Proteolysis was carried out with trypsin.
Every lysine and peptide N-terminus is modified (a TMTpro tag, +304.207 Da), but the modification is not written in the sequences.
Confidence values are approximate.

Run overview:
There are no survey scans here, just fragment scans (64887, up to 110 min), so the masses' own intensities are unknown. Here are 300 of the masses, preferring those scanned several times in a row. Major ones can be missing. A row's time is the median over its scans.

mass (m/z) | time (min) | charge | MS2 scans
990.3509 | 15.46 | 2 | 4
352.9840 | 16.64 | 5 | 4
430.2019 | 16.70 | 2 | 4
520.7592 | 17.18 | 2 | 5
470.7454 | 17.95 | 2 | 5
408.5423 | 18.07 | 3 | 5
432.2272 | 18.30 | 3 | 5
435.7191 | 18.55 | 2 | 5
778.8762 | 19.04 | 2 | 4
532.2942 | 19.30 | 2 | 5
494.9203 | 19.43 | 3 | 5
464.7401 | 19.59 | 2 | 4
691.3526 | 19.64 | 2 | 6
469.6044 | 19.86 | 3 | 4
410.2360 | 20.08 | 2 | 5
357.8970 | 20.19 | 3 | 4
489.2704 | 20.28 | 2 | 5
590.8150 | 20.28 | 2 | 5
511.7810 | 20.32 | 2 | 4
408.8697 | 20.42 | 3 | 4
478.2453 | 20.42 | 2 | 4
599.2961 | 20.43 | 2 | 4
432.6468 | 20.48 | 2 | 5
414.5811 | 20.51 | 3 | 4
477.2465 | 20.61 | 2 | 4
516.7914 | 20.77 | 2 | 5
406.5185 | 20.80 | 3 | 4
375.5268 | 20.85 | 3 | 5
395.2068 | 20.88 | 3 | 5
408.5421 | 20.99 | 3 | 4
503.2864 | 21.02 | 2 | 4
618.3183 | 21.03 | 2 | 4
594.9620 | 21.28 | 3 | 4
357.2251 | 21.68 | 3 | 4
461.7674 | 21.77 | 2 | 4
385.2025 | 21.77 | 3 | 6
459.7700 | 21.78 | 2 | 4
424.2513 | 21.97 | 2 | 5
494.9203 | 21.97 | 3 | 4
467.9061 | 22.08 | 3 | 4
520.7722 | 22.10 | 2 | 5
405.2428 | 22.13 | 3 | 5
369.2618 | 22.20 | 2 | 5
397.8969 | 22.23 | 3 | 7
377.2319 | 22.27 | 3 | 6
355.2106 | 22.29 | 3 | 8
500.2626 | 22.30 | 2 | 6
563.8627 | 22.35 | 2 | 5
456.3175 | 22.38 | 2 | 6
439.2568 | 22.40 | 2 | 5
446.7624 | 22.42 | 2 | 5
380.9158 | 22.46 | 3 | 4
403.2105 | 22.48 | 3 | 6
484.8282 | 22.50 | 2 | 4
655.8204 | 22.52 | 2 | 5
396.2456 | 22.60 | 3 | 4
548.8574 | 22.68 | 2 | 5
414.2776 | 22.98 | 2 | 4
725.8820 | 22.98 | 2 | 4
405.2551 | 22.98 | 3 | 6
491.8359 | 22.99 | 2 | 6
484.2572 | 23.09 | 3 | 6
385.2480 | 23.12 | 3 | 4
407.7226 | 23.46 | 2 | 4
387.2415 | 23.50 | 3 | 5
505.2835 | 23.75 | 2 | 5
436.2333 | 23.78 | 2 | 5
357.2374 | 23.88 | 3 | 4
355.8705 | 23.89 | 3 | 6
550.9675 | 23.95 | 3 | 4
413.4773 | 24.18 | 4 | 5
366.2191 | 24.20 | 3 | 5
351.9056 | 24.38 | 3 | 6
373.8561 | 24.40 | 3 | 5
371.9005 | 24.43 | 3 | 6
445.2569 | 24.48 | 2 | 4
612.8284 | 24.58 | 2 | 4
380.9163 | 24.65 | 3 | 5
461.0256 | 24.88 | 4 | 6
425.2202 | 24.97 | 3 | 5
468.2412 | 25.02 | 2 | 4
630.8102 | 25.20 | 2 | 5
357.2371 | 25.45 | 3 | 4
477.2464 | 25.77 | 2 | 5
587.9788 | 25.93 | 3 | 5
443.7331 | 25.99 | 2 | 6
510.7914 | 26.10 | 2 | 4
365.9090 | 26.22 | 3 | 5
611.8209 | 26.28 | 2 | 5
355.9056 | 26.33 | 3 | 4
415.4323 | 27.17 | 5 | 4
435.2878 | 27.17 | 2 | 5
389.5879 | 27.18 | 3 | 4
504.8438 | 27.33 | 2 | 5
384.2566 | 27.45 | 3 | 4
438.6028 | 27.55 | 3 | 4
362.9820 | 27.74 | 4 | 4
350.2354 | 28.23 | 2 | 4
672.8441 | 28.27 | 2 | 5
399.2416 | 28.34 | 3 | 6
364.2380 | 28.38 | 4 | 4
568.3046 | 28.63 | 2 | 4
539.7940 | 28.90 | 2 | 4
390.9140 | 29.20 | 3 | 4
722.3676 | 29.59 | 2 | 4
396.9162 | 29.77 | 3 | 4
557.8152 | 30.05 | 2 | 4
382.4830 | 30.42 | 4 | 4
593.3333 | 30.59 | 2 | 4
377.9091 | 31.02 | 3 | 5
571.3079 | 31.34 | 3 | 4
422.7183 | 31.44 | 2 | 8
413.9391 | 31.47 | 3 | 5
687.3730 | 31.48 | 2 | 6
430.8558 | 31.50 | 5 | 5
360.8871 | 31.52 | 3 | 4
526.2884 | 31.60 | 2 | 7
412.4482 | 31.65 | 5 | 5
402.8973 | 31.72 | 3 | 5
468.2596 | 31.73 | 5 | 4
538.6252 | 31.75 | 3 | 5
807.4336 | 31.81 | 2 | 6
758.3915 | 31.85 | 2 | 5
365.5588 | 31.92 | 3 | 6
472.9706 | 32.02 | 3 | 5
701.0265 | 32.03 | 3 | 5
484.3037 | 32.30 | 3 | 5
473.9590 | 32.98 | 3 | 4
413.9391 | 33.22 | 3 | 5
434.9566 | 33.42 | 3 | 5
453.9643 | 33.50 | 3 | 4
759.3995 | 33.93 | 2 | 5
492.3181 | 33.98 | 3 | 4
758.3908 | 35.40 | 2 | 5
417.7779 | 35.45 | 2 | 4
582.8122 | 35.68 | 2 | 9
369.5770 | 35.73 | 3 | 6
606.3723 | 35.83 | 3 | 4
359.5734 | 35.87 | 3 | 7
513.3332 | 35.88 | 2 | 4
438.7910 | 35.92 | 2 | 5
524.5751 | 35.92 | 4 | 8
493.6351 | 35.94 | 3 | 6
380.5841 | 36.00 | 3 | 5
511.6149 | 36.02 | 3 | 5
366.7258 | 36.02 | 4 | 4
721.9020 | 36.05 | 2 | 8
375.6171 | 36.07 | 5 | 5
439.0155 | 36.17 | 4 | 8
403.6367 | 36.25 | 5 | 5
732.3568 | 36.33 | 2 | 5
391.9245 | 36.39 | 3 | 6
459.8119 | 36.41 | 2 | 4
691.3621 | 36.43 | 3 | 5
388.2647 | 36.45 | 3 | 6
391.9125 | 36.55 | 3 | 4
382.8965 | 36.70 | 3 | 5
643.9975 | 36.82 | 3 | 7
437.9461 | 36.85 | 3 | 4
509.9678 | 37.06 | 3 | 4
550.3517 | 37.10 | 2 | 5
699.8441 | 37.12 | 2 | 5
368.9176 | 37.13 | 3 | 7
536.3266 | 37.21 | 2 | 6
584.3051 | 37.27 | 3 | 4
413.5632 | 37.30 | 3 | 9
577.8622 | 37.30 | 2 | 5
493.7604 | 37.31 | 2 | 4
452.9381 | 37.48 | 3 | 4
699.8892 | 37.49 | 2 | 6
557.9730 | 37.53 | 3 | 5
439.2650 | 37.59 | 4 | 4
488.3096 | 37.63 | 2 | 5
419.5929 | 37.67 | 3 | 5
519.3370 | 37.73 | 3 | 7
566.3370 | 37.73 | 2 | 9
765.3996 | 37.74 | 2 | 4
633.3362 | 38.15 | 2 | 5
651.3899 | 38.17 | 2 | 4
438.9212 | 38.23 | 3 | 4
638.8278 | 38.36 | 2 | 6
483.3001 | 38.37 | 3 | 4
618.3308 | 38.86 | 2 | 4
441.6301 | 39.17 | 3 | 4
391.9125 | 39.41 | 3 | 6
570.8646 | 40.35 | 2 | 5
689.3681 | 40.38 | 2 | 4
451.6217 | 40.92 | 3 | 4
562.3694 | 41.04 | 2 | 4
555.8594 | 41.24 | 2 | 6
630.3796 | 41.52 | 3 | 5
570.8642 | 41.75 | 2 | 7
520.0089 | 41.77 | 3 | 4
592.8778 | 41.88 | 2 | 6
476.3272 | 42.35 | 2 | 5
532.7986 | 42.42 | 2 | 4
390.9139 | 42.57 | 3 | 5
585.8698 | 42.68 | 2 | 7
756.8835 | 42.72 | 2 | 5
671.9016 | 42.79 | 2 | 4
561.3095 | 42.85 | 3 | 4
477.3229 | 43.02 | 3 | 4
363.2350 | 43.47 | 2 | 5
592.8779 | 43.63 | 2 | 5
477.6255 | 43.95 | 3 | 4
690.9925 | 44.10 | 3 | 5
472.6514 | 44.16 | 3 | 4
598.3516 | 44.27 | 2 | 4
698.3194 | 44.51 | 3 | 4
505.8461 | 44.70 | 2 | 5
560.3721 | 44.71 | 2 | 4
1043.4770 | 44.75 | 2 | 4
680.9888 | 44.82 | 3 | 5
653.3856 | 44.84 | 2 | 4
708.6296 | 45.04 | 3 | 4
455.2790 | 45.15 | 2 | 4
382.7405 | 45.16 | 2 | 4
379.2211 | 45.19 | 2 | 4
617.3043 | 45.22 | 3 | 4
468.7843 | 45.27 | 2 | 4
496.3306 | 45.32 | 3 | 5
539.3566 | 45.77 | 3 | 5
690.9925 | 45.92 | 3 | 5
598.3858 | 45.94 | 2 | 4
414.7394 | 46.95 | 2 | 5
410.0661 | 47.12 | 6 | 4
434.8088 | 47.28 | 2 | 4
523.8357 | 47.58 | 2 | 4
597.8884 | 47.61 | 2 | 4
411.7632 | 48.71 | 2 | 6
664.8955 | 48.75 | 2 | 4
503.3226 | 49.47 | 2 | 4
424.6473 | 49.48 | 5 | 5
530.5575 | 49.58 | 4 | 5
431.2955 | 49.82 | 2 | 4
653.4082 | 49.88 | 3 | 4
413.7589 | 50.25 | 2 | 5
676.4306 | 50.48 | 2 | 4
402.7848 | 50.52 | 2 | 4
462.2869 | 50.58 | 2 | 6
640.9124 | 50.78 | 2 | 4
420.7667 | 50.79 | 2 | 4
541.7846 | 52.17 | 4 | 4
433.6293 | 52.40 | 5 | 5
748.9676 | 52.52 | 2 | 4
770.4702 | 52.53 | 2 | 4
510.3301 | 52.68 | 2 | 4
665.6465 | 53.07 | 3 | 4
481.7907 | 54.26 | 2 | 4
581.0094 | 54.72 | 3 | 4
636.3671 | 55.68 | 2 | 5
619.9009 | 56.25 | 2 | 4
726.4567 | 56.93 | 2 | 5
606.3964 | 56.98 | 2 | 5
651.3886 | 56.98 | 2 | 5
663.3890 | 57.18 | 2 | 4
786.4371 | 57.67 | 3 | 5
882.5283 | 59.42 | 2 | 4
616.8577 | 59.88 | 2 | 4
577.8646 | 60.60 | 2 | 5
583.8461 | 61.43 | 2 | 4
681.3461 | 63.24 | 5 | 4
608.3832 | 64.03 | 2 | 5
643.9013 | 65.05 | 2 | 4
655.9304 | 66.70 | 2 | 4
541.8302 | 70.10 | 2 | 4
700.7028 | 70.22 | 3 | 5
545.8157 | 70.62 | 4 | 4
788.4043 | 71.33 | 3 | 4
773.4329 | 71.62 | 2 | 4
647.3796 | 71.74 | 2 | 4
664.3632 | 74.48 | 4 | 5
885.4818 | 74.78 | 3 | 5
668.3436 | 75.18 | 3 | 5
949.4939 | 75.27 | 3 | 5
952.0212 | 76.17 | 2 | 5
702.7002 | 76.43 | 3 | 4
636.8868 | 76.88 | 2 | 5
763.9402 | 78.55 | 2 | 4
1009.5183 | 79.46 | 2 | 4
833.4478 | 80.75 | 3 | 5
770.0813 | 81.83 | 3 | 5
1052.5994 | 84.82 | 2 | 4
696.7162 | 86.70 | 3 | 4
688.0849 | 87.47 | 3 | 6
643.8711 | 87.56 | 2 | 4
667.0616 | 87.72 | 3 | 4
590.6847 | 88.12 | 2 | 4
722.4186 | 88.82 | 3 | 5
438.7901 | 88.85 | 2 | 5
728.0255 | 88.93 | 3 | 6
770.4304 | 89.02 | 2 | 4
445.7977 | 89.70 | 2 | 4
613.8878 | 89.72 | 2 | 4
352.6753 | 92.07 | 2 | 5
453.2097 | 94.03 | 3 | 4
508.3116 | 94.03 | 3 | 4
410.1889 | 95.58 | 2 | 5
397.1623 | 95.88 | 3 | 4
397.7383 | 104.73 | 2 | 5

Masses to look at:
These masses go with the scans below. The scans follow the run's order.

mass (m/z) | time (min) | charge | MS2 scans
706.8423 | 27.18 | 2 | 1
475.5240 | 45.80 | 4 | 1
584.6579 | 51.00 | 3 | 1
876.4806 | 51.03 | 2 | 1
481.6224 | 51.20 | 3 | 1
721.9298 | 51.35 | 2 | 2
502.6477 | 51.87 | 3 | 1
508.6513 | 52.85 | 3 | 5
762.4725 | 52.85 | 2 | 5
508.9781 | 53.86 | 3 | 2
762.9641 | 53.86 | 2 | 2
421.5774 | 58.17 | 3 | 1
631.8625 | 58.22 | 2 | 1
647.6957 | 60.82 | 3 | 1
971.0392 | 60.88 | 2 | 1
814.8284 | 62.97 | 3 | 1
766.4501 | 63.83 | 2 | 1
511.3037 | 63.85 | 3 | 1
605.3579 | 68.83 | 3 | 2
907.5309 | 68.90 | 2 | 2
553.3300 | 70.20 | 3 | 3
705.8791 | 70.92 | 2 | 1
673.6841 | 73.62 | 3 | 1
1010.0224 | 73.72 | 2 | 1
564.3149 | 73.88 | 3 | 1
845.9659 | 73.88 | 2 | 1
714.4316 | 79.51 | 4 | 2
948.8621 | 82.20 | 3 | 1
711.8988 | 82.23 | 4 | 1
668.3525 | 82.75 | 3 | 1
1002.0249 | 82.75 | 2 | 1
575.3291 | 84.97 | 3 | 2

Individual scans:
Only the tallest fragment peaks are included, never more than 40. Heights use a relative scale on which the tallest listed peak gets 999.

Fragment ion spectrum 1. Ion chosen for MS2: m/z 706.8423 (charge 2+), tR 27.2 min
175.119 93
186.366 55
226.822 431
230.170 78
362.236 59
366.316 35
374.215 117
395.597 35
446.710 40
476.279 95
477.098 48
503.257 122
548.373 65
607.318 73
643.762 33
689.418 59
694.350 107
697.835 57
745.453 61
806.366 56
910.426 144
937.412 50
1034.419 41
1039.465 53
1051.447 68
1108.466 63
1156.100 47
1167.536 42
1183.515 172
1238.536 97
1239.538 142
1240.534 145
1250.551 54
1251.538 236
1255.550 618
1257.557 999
Interpreted peaks:
ion	m/z
y1 +R	175.119
y3 +QA	374.215
y4 +E	503.257
y7 +SSE	806.366
y8 +M	937.412
y9 +N	1051.447
b1 +G	362.236
b2 +N	476.279
b3 +M	607.318
b4 +S	694.350
b6 +SE	910.426
b7 +E	1039.465
b8 +Q	1167.536
y9-NH3	1034.419
precursor-H2O²⁺	697.835
Candidates, best first:
1. GNMSSEEQAR | 0.99

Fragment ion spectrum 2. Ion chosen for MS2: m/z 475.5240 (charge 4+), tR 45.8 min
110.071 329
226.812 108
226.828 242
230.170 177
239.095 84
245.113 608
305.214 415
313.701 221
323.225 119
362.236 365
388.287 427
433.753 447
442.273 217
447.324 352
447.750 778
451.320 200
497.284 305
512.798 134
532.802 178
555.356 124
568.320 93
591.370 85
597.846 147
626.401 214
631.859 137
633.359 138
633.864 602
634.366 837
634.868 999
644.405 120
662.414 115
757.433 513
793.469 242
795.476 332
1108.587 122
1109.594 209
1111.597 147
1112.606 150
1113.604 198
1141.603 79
Interpreted peaks:
ion	m/z
y2 +PE	245.113
b1 +H	442.273
b2 +I	555.356
b3²⁺ +A	313.701
b4 +M	757.433
b5²⁺ +H	447.750
b6²⁺ +V	497.284
b7²⁺ +A	532.802
b8²⁺ +A	568.320
AASK internal	662.414
immonium H	110.071
whole tag	305.214
Candidates, best first:
1. HIAMHVAASKPE | 0.99

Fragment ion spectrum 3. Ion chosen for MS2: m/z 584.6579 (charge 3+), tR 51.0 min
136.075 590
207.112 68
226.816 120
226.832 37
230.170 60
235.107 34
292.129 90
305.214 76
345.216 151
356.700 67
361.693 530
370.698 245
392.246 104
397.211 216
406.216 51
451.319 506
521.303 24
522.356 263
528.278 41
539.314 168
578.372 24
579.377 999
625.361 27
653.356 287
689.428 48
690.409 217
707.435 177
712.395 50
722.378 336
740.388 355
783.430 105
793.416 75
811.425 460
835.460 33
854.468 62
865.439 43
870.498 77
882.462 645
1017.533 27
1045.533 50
Interpreted peaks:
ion	m/z
y1 +K	451.319
y2 +A	522.356
y3 +G	579.377
y4 +Q	707.435
y5 +Y	870.498
b1 +S	392.246
b2 +F	539.314
b3 +N	653.356
b4 +S	740.388
b5 +A	811.425
b6 +A	882.462
b7 +Y	1045.533
y4-H2O	689.428
y4-NH3	690.409
b2-H2O	521.303
b4-H2O	722.378
b5-H2O	793.416
b6-NH3	865.439
a3	625.361
a4	712.395
a5	783.430
a6	854.468
a7	1017.533
AY-CO internal	207.112
AY internal	235.107
YQ internal	292.129
immonium Y	136.075
whole tag	305.214
Candidates, best first:
1. SFNSAAYQGAK | 0.99

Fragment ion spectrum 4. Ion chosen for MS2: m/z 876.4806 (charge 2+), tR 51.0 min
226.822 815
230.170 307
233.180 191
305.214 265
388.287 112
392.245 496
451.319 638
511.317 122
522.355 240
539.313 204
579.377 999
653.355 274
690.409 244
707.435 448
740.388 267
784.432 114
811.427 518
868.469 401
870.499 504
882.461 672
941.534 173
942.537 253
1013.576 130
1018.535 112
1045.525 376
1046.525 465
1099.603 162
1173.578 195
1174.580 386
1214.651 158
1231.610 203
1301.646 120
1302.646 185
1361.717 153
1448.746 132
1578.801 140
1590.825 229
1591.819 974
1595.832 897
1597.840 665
The same neutral mass as scan 3, in a different charge state and at about the same time. Recurring here: that scan's b5, b6, b7, y1, y2, y3, y4 and y5.
Interpreted peaks:
ion	m/z
y1 +K	451.319
y2 +A	522.355
y3 +G	579.377
y4 +Q	707.435
y5 +Y	870.499
y6 +A	941.534
y8 +SA	1099.603
b1 +S	392.245
b2 +F	539.313
b3 +N	653.355
b4 +S	740.388
b5 +A	811.427
b6 +A	882.461
b7 +Y	1045.525
b8 +Q	1173.578
b10 +GA	1301.646
y4-NH3	690.409
a2	511.317
whole tag	305.214
b7 isotope	1046.525
b10 isotope	1302.646
Candidates, best first:
1. SFNSAAYQGAK | 0.99

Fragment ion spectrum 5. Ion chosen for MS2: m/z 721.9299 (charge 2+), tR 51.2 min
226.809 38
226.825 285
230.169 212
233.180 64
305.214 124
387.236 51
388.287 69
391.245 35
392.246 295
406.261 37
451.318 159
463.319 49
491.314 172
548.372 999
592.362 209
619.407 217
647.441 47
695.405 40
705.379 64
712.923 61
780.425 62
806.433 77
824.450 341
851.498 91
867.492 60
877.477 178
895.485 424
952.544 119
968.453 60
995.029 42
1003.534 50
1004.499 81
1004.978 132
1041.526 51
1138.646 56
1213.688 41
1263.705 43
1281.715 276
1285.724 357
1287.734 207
Interpreted peaks:
ion	m/z
y1 +K	451.318
y2 +P	548.372
y3 +A	619.407
y5 +MT	851.498
y6 +T	952.544
b1 +S	392.246
b2 +V	491.314
b3 +T	592.362
b5 +MT	824.450
b6 +A	895.485
b5-H2O	806.433
b6-H2O	877.477
a2	463.319
a6	867.492
precursor-H2O²⁺	712.923
whole tag	305.214
Candidates, best first:
1. SVTMTAPK | 0.99

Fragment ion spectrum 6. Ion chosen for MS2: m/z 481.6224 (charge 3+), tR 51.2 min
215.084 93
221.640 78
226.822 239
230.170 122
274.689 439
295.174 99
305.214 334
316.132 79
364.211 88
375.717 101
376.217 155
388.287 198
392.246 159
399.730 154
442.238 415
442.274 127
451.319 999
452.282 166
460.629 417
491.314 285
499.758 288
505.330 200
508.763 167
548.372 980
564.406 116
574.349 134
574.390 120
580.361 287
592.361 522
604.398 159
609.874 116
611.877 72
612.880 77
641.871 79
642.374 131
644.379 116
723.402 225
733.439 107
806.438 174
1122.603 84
The same neutral mass as scan 5, in a different charge state and at about the same time. Recurring here: that scan's b1, b2, b3, y1 and y2.
Interpreted peaks:
ion	m/z
y1 +K	451.319
y2 +P	548.372
y2²⁺	274.689
b1 +S	392.246
b2 +V	491.314
b3 +T	592.361
b4 +M	723.402
b3-H2O	574.349
b5-H2O	806.438
whole tag	305.214
Candidates, best first:
1. SVTMTAPK | 0.99

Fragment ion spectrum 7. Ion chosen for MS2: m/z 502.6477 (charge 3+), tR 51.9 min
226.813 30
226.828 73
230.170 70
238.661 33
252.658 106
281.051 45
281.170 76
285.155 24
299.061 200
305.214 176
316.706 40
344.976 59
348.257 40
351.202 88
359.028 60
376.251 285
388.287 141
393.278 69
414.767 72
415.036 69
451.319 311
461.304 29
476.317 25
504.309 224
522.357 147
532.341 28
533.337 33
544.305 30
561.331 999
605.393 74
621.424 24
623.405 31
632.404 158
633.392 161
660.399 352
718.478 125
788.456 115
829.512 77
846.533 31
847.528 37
Interpreted peaks:
ion	m/z
y1 +K	451.319
y2 +A	522.357
y3 +T[Dehydrated]	605.393
y4 +L	718.478
y5 +Q	846.533
b1 +A	376.251
b2 +Q	504.309
b3 +G	561.331
b4 +V	660.399
b5 +Q	788.456
y5-NH3	829.512
y5-H2O²⁺	414.767
b3-NH3	544.305
a1	348.257
a2	476.317
a3	533.337
a4	632.404
QGV internal	285.155
whole tag	305.214
Candidates, best first:
1. AQGVQLT[Dehydrated]AK | 0.85

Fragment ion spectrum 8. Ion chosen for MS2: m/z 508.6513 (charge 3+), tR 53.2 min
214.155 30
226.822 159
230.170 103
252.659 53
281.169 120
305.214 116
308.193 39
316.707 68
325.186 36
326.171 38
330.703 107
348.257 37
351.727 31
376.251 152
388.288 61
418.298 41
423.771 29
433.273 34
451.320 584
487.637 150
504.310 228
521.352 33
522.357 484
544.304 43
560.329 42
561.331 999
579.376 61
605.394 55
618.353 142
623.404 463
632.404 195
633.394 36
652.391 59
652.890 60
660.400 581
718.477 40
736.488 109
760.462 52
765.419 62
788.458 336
Compared with scan 7, this peptide measures about 18.01 Da heavier. Shared peaks include that scan's b1, b2, b3, b4, b5, y1 and y2. Shifted by that mass: that scan's y3 to 623.404, y4 to 736.488.
Interpreted peaks:
ion	m/z
y1 +K	451.320
y2 +A	522.357
y3 +T	623.404
y4 +L	736.488
b1 +A	376.251
b2 +Q	504.310
b3 +G	561.331
b4 +V	660.400
b5 +Q	788.458
y3-H2O	605.394
y4-H2O	718.477
y5-H2O²⁺	423.771
b3-NH3	544.304
a1	348.257
a4	632.404
a5	760.462
whole tag	305.214
Candidates, best first:
1. AQGVQLTAK | 0.99

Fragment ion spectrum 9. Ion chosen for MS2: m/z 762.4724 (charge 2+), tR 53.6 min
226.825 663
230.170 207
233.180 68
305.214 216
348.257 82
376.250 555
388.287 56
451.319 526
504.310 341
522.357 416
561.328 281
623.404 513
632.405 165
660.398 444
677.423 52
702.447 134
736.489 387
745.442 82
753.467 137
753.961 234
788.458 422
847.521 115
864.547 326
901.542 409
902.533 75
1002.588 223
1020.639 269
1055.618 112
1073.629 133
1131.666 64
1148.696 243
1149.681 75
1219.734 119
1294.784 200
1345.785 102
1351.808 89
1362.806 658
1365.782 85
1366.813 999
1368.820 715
The same neutral mass as scan 8, at another charge and at about the same time. The peaks in common include that scan's b2, b3, b4, b5, y1, y2, y3 and y4.
Interpreted peaks:
ion	m/z
y1 +K	451.319
y2 +A	522.357
y3 +T	623.404
y4 +L	736.489
y5 +Q	864.547
y7 +GV	1020.639
y8 +Q	1148.696
b1 +A	376.250
b2 +Q	504.310
b3 +G	561.328
b4 +V	660.398
b5 +Q	788.458
b6 +L	901.542
b7 +T	1002.588
b8 +A	1073.629
y5-NH3	847.521
y8-NH3	1131.666
b8-H2O	1055.618
a1	348.257
a4	632.405
precursor-H2O²⁺	753.467
precursor-NH3²⁺	753.961
whole tag	305.214
Candidates, best first:
1. AQGVQLTAK | 0.99

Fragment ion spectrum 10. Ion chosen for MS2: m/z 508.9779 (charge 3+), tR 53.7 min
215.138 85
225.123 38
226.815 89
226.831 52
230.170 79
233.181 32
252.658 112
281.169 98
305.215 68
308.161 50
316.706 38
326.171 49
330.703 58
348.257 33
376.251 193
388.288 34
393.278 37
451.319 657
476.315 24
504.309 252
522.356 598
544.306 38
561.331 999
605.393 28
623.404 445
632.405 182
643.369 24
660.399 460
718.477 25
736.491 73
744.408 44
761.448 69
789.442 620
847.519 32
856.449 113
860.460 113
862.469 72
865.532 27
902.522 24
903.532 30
Against scan 8, the neutral mass is about 0.98 Da heavier. Shared peaks include scan 8's b1, b2, b3, b4, y1, y2, y3 and y4. Shifted by that mass: scan 8's b5 to 789.442.
Interpreted peaks:
ion	m/z
y1 +K	451.319
y2 +A	522.356
y3 +T	623.404
y4 +L	736.491
y5 +Q[Deamidated]	865.532
b1 +A	376.251
b2 +Q	504.309
b3 +G	561.331
b4 +V	660.399
b5 +Q[Deamidated]	789.442
b6 +L	902.522
y3-H2O	605.393
y4-H2O	718.477
y5-H2O	847.519
b3-NH3	544.306
b4-NH3	643.369
a1	348.257
a2	476.315
a4	632.405
a5	761.448
LT internal	215.138
whole tag	305.215
Candidates, best first:
1. AQGVQ[Deamidated]LTAK | 0.99

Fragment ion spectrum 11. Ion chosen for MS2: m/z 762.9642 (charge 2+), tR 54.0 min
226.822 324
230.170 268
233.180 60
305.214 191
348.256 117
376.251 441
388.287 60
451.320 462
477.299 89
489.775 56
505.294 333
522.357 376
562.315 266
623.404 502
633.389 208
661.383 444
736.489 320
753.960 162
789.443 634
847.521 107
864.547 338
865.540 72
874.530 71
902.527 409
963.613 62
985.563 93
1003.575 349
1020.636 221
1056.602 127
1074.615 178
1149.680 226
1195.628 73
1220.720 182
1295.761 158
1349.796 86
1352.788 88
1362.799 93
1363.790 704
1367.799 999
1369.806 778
Same neutral mass as scan 10, at another charge and at about the same time. A modification may sit on another residue here, which would move the fragments between the two sites. Recurring here: scan 10's b1, b5, b6, y1, y2, y3 and y4.
Interpreted peaks:
ion	m/z
y1 +K	451.320
y2 +A	522.357
y3 +T	623.404
y4 +L	736.489
y5 +Q	864.547
y6 +V	963.613
y7 +G	1020.636
y8 +Q[Deamidated]	1149.680
b1 +A	376.251
b2 +Q[Deamidated]	505.294
b3 +G	562.315
b4 +V	661.383
b5 +Q	789.443
b6 +L	902.527
b7 +T	1003.575
b8 +A	1074.615
y5-NH3	847.521
b7-H2O	985.563
b8-H2O	1056.602
a1	348.256
a2	477.299
a4	633.389
a6	874.530
precursor-H2O²⁺	753.960
whole tag	305.214
Candidates, best first:
1. AQ[Deamidated]GVQLTAK | 0.99

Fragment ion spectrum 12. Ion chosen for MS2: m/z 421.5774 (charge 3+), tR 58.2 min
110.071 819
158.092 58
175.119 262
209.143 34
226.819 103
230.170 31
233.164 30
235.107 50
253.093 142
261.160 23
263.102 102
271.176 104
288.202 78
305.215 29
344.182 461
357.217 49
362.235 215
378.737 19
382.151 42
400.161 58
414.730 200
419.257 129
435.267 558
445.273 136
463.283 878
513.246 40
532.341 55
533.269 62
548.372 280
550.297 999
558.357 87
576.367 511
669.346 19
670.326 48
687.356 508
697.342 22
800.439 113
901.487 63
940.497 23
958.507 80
Interpreted peaks:
ion	m/z
y1 +R	175.119
y2 +L	288.202
y3 +F	435.267
y4 +D	550.297
y5 +H	687.356
y5²⁺	344.182
y6 +L	800.439
y7 +T	901.487
b1 +G	362.235
b2 +T	463.283
b3 +L	576.367
b4²⁺ +H	357.217
b5²⁺ +D	414.730
y1-NH3	158.092
y2-NH3	271.176
y4-NH3	533.269
y5-H2O	669.346
y5-NH3	670.326
b2-H2O	445.273
b3-H2O	558.357
a3	548.372
FL-CO internal	233.164
DF-CO internal	235.107
HD internal	253.093
FL internal	261.160
DF internal	263.102
HDF internal	400.161
LHDF internal	513.246
immonium H	110.071
whole tag	305.215
Candidates, best first:
1. GTLHDFLR | 0.99

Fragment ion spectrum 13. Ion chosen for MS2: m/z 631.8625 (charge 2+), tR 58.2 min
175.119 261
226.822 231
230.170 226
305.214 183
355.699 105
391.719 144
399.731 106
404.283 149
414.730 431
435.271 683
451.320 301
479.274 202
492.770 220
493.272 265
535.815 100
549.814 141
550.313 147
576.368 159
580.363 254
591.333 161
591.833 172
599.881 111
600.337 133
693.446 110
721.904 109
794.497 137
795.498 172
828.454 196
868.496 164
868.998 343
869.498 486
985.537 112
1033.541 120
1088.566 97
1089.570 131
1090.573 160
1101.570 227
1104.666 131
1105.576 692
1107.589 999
Same neutral mass as scan 12, at another charge and at about the same time. Recurring here: that scan's b3, b5²⁺, y1 and y3.
Interpreted peaks:
ion	m/z
y1 +R	175.119
y3 +FL	435.271
b3 +GTL	576.368
b5 +HD	828.454
b5²⁺	414.730
y6-H2O²⁺	391.719
whole tag	305.214
Candidates, best first:
1. GTLHDFLR | 0.80

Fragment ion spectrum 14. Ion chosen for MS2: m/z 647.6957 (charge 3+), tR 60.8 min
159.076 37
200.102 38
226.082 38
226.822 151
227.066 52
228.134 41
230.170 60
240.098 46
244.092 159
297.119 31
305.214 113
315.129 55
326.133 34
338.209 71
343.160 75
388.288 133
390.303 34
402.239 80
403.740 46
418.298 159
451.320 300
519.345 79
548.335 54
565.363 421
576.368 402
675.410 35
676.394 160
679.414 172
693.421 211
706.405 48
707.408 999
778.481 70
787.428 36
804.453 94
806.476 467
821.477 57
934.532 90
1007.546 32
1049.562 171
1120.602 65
Interpreted peaks:
ion	m/z
y1 +K	451.320
y2 +N	565.363
y3 +Q	693.421
y4 +Q	821.477
y6 +DA	1007.546
b1 +L	418.298
b2 +T	519.345
b3 +G	576.368
b4 +M	707.408
b5 +V	806.476
b6 +Q	934.532
b7 +D	1049.562
b8 +A	1120.602
y2-NH3	548.335
y3-H2O	675.410
y3-NH3	676.394
y4-NH3	804.453
a1	390.303
a4	679.414
a5	778.481
TG internal	159.076
AQ internal	200.102
VQ internal	228.134
QD internal	244.092
QDA internal	315.129
VQD internal	343.160
whole tag	305.214
Candidates, best first:
1. LTGMVQDAQQNK | 0.99

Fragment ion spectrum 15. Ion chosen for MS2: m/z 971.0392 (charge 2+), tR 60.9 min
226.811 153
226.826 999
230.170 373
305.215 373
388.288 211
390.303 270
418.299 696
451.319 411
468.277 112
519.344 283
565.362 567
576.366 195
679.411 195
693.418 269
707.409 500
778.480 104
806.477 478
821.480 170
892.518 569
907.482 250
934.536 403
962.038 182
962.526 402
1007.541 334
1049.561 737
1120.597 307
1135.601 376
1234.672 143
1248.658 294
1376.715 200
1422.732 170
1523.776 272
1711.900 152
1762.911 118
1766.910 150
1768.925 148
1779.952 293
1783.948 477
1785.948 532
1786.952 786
Same neutral mass as scan 14, at another charge and at about the same time. The peaks in common include scan 14's b6, b7, b8, y1, y2, y3, y4 and y6.
Interpreted peaks:
ion	m/z
y1 +K	451.319
y2 +N	565.362
y3 +Q	693.418
y4 +Q	821.480
y5 +A	892.518
y6 +D	1007.541
y7 +Q	1135.601
y8 +V	1234.672
y10 +GM	1422.732
y11 +T	1523.776
b1 +L	418.299
b2 +T	519.344
b3 +G	576.366
b4 +M	707.409
b5 +V	806.477
b6 +Q	934.536
b7 +D	1049.561
b8 +A	1120.597
b9 +Q	1248.658
b10 +Q	1376.715
a1	390.303
a4	679.411
a5	778.480
precursor-H2O²⁺	962.038
precursor-NH3²⁺	962.526
whole tag	305.215
Candidates, best first:
1. LTGMVQDAQQNK | 0.99

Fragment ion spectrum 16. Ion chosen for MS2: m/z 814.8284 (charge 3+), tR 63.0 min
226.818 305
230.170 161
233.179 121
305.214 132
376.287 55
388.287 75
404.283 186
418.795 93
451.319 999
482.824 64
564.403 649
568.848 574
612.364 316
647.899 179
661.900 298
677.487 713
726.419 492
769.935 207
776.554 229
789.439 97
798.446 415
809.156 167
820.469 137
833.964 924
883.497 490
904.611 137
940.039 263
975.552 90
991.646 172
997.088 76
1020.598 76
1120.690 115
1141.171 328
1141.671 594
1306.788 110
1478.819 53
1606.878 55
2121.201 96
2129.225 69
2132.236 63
Interpreted peaks:
ion	m/z
y1 +K	451.319
y2 +I	564.403
y3 +L	677.487
y4 +V	776.554
y6 +GA	904.611
y7 +S	991.646
y8 +E	1120.690
y10 +SV	1306.788
b1 +V	404.283
b2²⁺ +K	418.795
b3²⁺ +Q	482.824
b5²⁺ +GD	568.848
b6²⁺ +S	612.364
b7²⁺ +V	661.900
b8²⁺ +E	726.419
b9²⁺ +S	769.935
b10²⁺ +G	798.446
b11²⁺ +A	833.964
b12²⁺ +V	883.497
b13²⁺ +L	940.039
b10-H2O²⁺	789.439
a1	376.287
precursor-NH3³⁺	809.156
whole tag	305.214
Candidates, best first:
1. VKQGDSVESGAVLIK | 0.99

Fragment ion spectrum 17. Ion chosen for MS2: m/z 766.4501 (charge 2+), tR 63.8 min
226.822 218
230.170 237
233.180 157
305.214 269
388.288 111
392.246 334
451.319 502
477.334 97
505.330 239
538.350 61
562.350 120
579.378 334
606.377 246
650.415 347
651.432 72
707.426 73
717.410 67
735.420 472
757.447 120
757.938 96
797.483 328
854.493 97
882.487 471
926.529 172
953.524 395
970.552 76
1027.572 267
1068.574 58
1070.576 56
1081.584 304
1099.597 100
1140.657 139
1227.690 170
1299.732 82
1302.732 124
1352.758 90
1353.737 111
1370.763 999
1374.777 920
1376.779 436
Interpreted peaks:
ion	m/z
y1 +K	451.319
y2 +Q	579.378
y3 +A	650.415
y4 +F	797.483
y5 +E	926.529
y6 +T	1027.572
y7 +L	1140.657
b1 +S	392.246
b2 +L	505.330
b3 +T	606.377
b4 +E	735.420
b5 +F	882.487
b6 +A	953.524
b7 +Q	1081.584
y2-NH3	562.350
b4-H2O	717.410
a2	477.334
a4	707.426
a5	854.493
precursor-H2O²⁺	757.447
precursor-NH3²⁺	757.938
whole tag	305.214
Candidates, best first:
1. SLTEFAQK | 0.99

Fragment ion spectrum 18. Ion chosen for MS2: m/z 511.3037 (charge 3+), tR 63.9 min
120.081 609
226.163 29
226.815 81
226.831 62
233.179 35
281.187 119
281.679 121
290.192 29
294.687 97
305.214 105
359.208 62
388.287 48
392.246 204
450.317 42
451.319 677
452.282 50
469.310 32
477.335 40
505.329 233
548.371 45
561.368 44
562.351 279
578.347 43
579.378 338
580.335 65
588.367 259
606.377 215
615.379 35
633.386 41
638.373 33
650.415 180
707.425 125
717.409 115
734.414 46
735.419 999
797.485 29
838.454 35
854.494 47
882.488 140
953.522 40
The same neutral mass as scan 17, in a different charge state and at about the same time. Shared peaks include that scan's b3, b4, b5, b6, y1, y2, y3 and y4.
Interpreted peaks:
ion	m/z
y1 +K	451.319
y1²⁺	226.163
y2 +Q	579.378
y2²⁺	290.192
y3 +A	650.415
y4 +F	797.485
b1 +S	392.246
b2 +L	505.329
b3 +T	606.377
b4 +E	735.419
b5 +F	882.488
b6 +A	953.522
y2-H2O	561.368
y2-NH3	562.351
y2-NH3²⁺	281.679
y3-NH3	633.386
b3-H2O	588.367
b4-H2O	717.409
a2	477.335
a4	707.425
a5	854.494
immonium F	120.081
whole tag	305.214
Candidates, best first:
1. SLTEFAQK | 0.99

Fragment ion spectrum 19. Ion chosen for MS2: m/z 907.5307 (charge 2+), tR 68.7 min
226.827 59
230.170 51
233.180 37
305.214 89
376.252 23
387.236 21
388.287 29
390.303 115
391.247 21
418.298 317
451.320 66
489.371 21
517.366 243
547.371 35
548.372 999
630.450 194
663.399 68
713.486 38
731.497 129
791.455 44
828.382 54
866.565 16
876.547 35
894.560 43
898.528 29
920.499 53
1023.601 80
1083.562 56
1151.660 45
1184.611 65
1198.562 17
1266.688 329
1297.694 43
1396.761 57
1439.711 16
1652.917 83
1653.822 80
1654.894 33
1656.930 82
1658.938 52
Interpreted peaks:
ion	m/z
y1 +K	451.320
y2 +P	548.372
y3 +D	663.399
y4 +Q	791.455
y5 +E	920.499
y6 +Y	1083.562
y7 +T	1184.611
y8 +L	1297.694
y9 +V	1396.761
b1 +I	418.298
b2 +V	517.366
b3 +L	630.450
b4 +T	731.497
b5 +Y	894.560
b6 +E	1023.601
b7 +Q	1151.660
b8 +D	1266.688
b4-H2O	713.486
b5-H2O	876.547
a1	390.303
a2	489.371
a5	866.565
precursor-H2O²⁺	898.528
whole tag	305.214
Candidates, best first:
1. IVLTYEQDPK | 0.99

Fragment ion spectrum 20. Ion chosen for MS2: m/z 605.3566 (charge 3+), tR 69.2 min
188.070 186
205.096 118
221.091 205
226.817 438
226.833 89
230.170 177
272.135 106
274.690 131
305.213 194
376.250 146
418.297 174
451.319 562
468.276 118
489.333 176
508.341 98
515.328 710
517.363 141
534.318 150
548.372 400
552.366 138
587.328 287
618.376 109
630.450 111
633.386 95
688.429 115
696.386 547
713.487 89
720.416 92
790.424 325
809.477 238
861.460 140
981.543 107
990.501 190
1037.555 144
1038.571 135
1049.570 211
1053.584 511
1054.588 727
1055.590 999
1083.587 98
The same neutral mass as scan 19, in a different charge state and at about the same time. The peaks in common include that scan's b1, b2, b3, y1 and y2.
Interpreted peaks:
ion	m/z
y1 +K	451.319
y2 +P	548.372
y2²⁺	274.690
b1 +I	418.297
b2 +V	517.363
b3 +L	630.450
b4-H2O	713.487
whole tag	305.213
Candidates, best first:
1. IVLTYEQDPK | 0.98

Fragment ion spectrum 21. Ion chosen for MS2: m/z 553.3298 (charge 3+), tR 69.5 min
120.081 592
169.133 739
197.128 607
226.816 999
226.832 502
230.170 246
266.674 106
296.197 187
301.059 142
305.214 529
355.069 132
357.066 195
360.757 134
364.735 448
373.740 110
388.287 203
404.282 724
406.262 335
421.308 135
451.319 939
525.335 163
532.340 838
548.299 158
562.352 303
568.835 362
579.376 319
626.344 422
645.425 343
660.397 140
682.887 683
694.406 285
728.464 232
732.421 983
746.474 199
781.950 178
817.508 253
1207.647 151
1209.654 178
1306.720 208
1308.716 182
Interpreted peaks:
ion	m/z
y1 +K	451.319
y2 +Q	579.376
y3 +D	694.406
b1 +V	404.282
b2 +Q	532.340
b3 +L	645.425
b4 +T	746.474
b5 +A	817.508
y2-NH3	562.352
b4-H2O	728.464
immonium F	120.081
whole tag	305.214
Candidates, best first:
1. VQLTAFDQK | 0.99

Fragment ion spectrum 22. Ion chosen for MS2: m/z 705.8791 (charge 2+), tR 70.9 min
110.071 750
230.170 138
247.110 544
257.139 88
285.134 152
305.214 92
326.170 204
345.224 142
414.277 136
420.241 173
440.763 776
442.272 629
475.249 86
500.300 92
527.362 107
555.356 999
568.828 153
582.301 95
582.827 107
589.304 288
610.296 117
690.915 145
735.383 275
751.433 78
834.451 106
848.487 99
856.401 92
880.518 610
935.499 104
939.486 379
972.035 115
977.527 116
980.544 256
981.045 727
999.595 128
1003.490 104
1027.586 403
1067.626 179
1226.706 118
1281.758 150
Interpreted peaks:
ion	m/z
y2 +PM	247.110
y7	856.401
b1 +H	442.272
b2 +L	555.356
b5 +PLD	880.518
b5²⁺	440.763
b6 +F	1027.586
b7²⁺ +H	582.827
a1	414.277
a2	527.362
a6	999.595
FH-CO internal	257.139
FH internal	285.134
PLD internal	326.170
PLDFH internal	610.296
immonium H	110.071
whole tag	305.214
Candidates, best first:
1. HLPLDFHPM | 0.95

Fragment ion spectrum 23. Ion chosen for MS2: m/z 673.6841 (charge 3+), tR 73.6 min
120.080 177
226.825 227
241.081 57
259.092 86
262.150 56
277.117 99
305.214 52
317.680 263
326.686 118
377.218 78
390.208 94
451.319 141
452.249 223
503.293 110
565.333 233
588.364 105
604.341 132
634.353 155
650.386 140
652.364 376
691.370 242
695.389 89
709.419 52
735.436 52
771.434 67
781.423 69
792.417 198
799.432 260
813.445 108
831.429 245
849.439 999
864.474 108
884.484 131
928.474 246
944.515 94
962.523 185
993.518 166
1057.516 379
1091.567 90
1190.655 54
Interpreted peaks:
ion	m/z
y2 +SR	262.150
y3 +Q	390.208
y4 +L	503.293
y5 +T	604.341
y6 +S	691.370
y7 +T	792.417
y8 +G	849.439
y9 +I	962.523
y10 +E	1091.567
b1 +M[Oxidation]	452.249
b2 +L	565.333
b3 +S	652.364
b4 +F	799.432
b5 +E	928.474
b6 +E	1057.516
y8-H2O	831.429
y9-H2O	944.515
b3-CH4SO	588.364
b3-H2O	634.353
b4-CH4SO	735.436
b4-H2O	781.423
b5-CH4SO	864.474
b6-CH4SO	993.518
a4	771.434
EE-H2O internal	241.081
EE internal	259.092
FE internal	277.117
immonium F	120.080
whole tag	305.214
Candidates, best first:
1. M[Oxidation]LSFEEIGTSTLQSR | 0.99
Another precursor seems to contribute: TMLYAINGGVDEK [z=3] - y1 451.319, b3 650.386, y3 695.389, b4 813.445, b5 884.484

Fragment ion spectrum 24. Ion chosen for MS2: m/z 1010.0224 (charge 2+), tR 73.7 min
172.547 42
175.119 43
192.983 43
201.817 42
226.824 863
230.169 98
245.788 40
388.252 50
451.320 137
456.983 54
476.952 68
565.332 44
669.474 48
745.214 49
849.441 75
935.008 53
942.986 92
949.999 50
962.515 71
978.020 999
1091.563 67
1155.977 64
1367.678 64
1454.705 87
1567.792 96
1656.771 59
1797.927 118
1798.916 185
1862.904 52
The same neutral mass as scan 23, in a different charge state and at about the same time. Shared peaks include that scan's b2, y8, y9 and y10.
Interpreted peaks:
ion	m/z
y1 +R	175.119
y8	849.441
y9 +I	962.515
y10 +E	1091.563
y12 +FE	1367.678
y13 +S	1454.705
y14 +L	1567.792
b2 +M[Oxidation]L	565.332
precursor-CH4SO²⁺	978.020
Candidates, best first:
1. M[Oxidation]LSFEEIGTSTLQSR | 0.90

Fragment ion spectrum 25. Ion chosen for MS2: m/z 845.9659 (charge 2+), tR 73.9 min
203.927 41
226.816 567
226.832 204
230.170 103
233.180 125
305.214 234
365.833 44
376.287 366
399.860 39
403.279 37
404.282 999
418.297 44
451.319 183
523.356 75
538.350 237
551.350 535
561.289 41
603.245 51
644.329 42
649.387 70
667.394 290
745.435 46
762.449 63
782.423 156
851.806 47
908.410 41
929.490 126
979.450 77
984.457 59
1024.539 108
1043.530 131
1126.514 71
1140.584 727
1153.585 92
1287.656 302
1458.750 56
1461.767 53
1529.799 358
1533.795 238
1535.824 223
Interpreted peaks:
ion	m/z
y1 +K	451.319
y2 +S	538.350
y3 +E	667.394
y4 +D	782.423
y5 +F	929.490
y6 +N	1043.530
y7 +P	1140.584
y8 +F	1287.656
y8²⁺	644.329
b1 +V	404.282
b2 +F	551.350
b4 +PN	762.449
b6 +FD	1024.539
b7 +E	1153.585
y3-H2O	649.387
a1	376.287
a2	523.356
whole tag	305.214
Candidates, best first:
1. VFPNFDESK | 0.99

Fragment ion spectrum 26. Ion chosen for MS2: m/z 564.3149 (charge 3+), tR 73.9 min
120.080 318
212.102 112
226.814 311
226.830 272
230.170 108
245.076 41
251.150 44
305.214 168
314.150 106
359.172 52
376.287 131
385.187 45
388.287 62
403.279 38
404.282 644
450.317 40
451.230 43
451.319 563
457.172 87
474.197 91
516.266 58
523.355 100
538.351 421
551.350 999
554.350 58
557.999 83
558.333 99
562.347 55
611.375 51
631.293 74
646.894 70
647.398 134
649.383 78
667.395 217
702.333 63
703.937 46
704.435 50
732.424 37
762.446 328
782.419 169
The same neutral mass as scan 25, at another charge and at about the same time. The peaks in common include that scan's b1, b2, b4, y1, y2, y3 and y4.
Interpreted peaks:
ion	m/z
y1 +K	451.319
y2 +S	538.351
y3 +E	667.395
y4 +D	782.419
b1 +V	404.282
b2 +F	551.350
b4 +PN	762.446
y3-H2O	649.383
a1	376.287
a2	523.355
PN internal	212.102
DE internal	245.076
FPN internal	359.172
PNFD internal	474.197
immonium F	120.080
whole tag	305.214
Candidates, best first:
1. VFPNFDESK | 0.99

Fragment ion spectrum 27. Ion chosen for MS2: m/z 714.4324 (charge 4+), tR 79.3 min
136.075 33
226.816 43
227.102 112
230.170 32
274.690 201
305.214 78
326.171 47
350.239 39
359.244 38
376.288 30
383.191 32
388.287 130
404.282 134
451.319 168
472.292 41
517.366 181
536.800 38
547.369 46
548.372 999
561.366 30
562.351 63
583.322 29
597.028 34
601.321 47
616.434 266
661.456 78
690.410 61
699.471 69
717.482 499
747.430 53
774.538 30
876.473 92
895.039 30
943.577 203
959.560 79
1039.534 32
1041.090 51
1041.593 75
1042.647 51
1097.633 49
Interpreted peaks:
ion	m/z
y1 +K	451.319
y2 +P	548.372
y2²⁺	274.690
y3 +I	661.456
y4 +L	774.538
b1 +V	404.282
b2 +I	517.366
b3 +V	616.434
b4 +T	717.482
b6 +PE	943.577
b7 +V	1042.647
b11²⁺	895.039
b12²⁺ +E	959.560
b13²⁺ +Y	1041.090
b14²⁺ +L	1097.633
b4-H2O	699.471
a1	376.288
PE internal	227.102
PEV internal	326.171
PEVG internal	383.191
QK internal	561.366
KE internal	562.351
EQK internal	690.410
GEQK internal	747.430
immonium Y	136.075
whole tag	305.214
b13²⁺ isotope	1041.593
Candidates, best first:
1. VIVTPEVGEQKEYLIPK | 0.99

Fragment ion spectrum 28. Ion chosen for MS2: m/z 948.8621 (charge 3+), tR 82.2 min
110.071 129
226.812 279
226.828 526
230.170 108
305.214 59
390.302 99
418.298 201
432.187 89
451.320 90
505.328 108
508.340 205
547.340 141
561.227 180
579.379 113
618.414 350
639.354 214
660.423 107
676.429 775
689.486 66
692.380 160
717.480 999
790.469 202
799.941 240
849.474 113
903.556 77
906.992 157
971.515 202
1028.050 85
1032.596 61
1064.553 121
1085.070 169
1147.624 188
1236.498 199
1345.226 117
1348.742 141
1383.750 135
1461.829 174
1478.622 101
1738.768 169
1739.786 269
Interpreted peaks:
ion	m/z
y1 +K	451.320
y2 +G	508.340
y3 +A	579.379
y4 +P	676.429
y5 +N	790.469
y6 +L	903.556
y7 +E	1032.596
y8 +D	1147.624
y10 +HV	1383.750
y10²⁺	692.380
y17²⁺	1064.553
b1 +L	418.298
b2 +S	505.328
b3 +L	618.414
b4 +V	717.480
b10	1348.742
b11 +I	1461.829
b12²⁺ +H	799.941
b13²⁺ +V	849.474
b14²⁺ +D	906.992
b15²⁺ +E	971.515
b16²⁺ +L	1028.050
b17²⁺ +N	1085.070
a1	390.302
a4	689.486
PYGN internal	432.187
PYGNE internal	561.227
immonium H	110.071
whole tag	305.214
Candidates, best first:
1. LSLVPYGNEAIHVDELNPAGK | 0.99

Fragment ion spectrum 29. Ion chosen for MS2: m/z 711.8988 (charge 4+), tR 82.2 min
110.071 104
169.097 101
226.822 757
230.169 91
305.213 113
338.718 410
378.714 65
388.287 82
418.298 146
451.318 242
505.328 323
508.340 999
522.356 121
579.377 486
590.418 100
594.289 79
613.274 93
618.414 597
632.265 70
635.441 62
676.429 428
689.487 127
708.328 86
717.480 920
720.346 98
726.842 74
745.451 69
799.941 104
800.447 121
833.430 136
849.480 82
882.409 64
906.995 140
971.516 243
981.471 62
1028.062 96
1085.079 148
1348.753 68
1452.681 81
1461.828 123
The same neutral mass as scan 28, in a different charge state and at about the same time. Shared peaks include scan 28's b14²⁺, b15²⁺, b16²⁺, b17²⁺, y1, y2, y3 and y4.
Interpreted peaks:
ion	m/z
y1 +K	451.318
y2 +G	508.340
y3 +A	579.377
y4 +P	676.429
y4²⁺	338.718
b1 +L	418.298
b2 +S	505.328
b3 +L	618.414
b4 +V	717.480
b10	1348.753
b11 +I	1461.828
b12²⁺ +H	799.941
b13²⁺ +V	849.480
b14²⁺ +D	906.995
b15²⁺ +E	971.516
b16²⁺ +L	1028.062
b17²⁺ +N	1085.079
a3	590.418
a4	689.487
PA internal	169.097
PYGNEA internal	632.265
immonium H	110.071
whole tag	305.213
b12²⁺ isotope	800.447
Candidates, best first:
1. LSLVPYGNEAIHVDELNPAGK | 0.99

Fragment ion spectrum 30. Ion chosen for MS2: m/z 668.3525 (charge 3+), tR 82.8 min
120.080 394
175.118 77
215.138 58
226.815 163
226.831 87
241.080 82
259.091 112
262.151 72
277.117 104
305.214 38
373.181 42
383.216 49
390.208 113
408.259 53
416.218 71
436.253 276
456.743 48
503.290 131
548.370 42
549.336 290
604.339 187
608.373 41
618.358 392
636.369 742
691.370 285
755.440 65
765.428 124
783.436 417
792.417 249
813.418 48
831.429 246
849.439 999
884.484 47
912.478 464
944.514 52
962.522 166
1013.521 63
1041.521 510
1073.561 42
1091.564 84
Against scan 24, this peptide measures about 15.99 Da lighter. The peaks in common include scan 24's y1, y8, y9 and y10. Shifted by that mass: that scan's b2 to 549.336.
Interpreted peaks:
ion	m/z
y1 +R	175.118
y2 +S	262.151
y3 +Q	390.208
y4 +L	503.290
y5 +T	604.339
y6 +S	691.370
y7 +T	792.417
y8 +G	849.439
y9 +I	962.522
y10 +E	1091.564
b1 +M	436.253
b2 +L	549.336
b3 +S	636.369
b4 +F	783.436
b5 +E	912.478
b6 +E	1041.521
y3-NH3	373.181
y8-H2O	831.429
y8-H2O²⁺	416.218
y9-H2O	944.514
y10-H2O	1073.561
b3-H2O	618.358
b4-H2O	765.428
a1	408.259
a3	608.373
a4	755.440
a5	884.484
a6	1013.521
TL internal	215.138
EE-H2O internal	241.080
EE internal	259.091
FE internal	277.117
immonium F	120.080
whole tag	305.214
Candidates, best first:
1. MLSFEEIGTSTLQSR | 0.99

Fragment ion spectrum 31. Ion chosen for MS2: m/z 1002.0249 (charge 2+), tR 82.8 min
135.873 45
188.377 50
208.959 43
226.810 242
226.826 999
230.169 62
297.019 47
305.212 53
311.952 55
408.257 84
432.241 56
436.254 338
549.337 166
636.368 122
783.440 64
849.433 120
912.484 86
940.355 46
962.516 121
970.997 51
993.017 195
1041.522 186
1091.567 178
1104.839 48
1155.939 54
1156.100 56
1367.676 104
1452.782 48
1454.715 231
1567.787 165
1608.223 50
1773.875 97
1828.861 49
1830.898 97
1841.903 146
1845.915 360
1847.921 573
The same neutral mass as scan 30, in a different charge state and at about the same time. Shared peaks include that scan's b2, b3, b4, b5, b6, y8, y9 and y10.
Interpreted peaks:
ion	m/z
y8	849.433
y9 +I	962.516
y10 +E	1091.567
y12 +FE	1367.676
y13 +S	1454.715
y14 +L	1567.787
b1 +M	436.254
b2 +L	549.337
b3 +S	636.368
b4 +F	783.440
b5 +E	912.484
b6 +E	1041.522
a1	408.257
precursor-H2O²⁺	993.017
whole tag	305.212
Candidates, best first:
1. MLSFEEIGTSTLQSR | 0.99

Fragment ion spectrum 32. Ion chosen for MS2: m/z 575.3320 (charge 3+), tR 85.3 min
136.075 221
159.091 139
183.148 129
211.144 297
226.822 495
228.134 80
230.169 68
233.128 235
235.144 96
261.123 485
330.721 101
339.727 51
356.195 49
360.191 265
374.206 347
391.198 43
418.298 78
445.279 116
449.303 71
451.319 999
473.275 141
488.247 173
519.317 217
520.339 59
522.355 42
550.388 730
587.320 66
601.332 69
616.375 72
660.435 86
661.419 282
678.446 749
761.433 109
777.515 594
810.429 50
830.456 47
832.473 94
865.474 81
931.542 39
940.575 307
Interpreted peaks: no assignments
Candidates, best first: no peptide assigned

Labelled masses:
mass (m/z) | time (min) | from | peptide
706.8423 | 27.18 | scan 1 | GNMSSEEQAR
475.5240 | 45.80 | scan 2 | HIAMHVAASKPE
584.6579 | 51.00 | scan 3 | SFNSAAYQGAK
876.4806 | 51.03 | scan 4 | SFNSAAYQGAK
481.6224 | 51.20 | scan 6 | SVTMTAPK
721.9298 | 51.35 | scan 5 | SVTMTAPK
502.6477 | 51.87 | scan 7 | AQGVQLT[Dehydrated]AK
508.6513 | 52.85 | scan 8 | AQGVQLTAK
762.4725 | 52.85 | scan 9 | AQGVQLTAK
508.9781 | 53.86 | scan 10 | AQGVQ[Deamidated]LTAK
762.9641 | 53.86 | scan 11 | AQ[Deamidated]GVQLTAK
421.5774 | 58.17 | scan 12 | GTLHDFLR
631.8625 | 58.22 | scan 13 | GTLHDFLR (uncertain)
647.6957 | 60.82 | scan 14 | LTGMVQDAQQNK
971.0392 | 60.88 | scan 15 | LTGMVQDAQQNK
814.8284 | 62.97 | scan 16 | VKQGDSVESGAVLIK
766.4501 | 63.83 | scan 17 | SLTEFAQK
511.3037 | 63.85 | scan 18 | SLTEFAQK
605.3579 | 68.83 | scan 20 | IVLTYEQDPK
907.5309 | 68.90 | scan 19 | IVLTYEQDPK
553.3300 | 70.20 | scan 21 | VQLTAFDQK
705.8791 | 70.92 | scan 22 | HLPLDFHPM
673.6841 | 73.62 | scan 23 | M[Oxidation]LSFEEIGTSTLQSR
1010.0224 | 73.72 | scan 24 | M[Oxidation]LSFEEIGTSTLQSR
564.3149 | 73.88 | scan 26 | VFPNFDESK
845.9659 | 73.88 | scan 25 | VFPNFDESK
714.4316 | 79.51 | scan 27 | VIVTPEVGEQKEYLIPK
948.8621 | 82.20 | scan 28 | LSLVPYGNEAIHVDELNPAGK
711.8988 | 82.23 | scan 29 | LSLVPYGNEAIHVDELNPAGK
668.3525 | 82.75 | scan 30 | MLSFEEIGTSTLQSR
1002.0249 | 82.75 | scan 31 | MLSFEEIGTSTLQSR
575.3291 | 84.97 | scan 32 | unassigned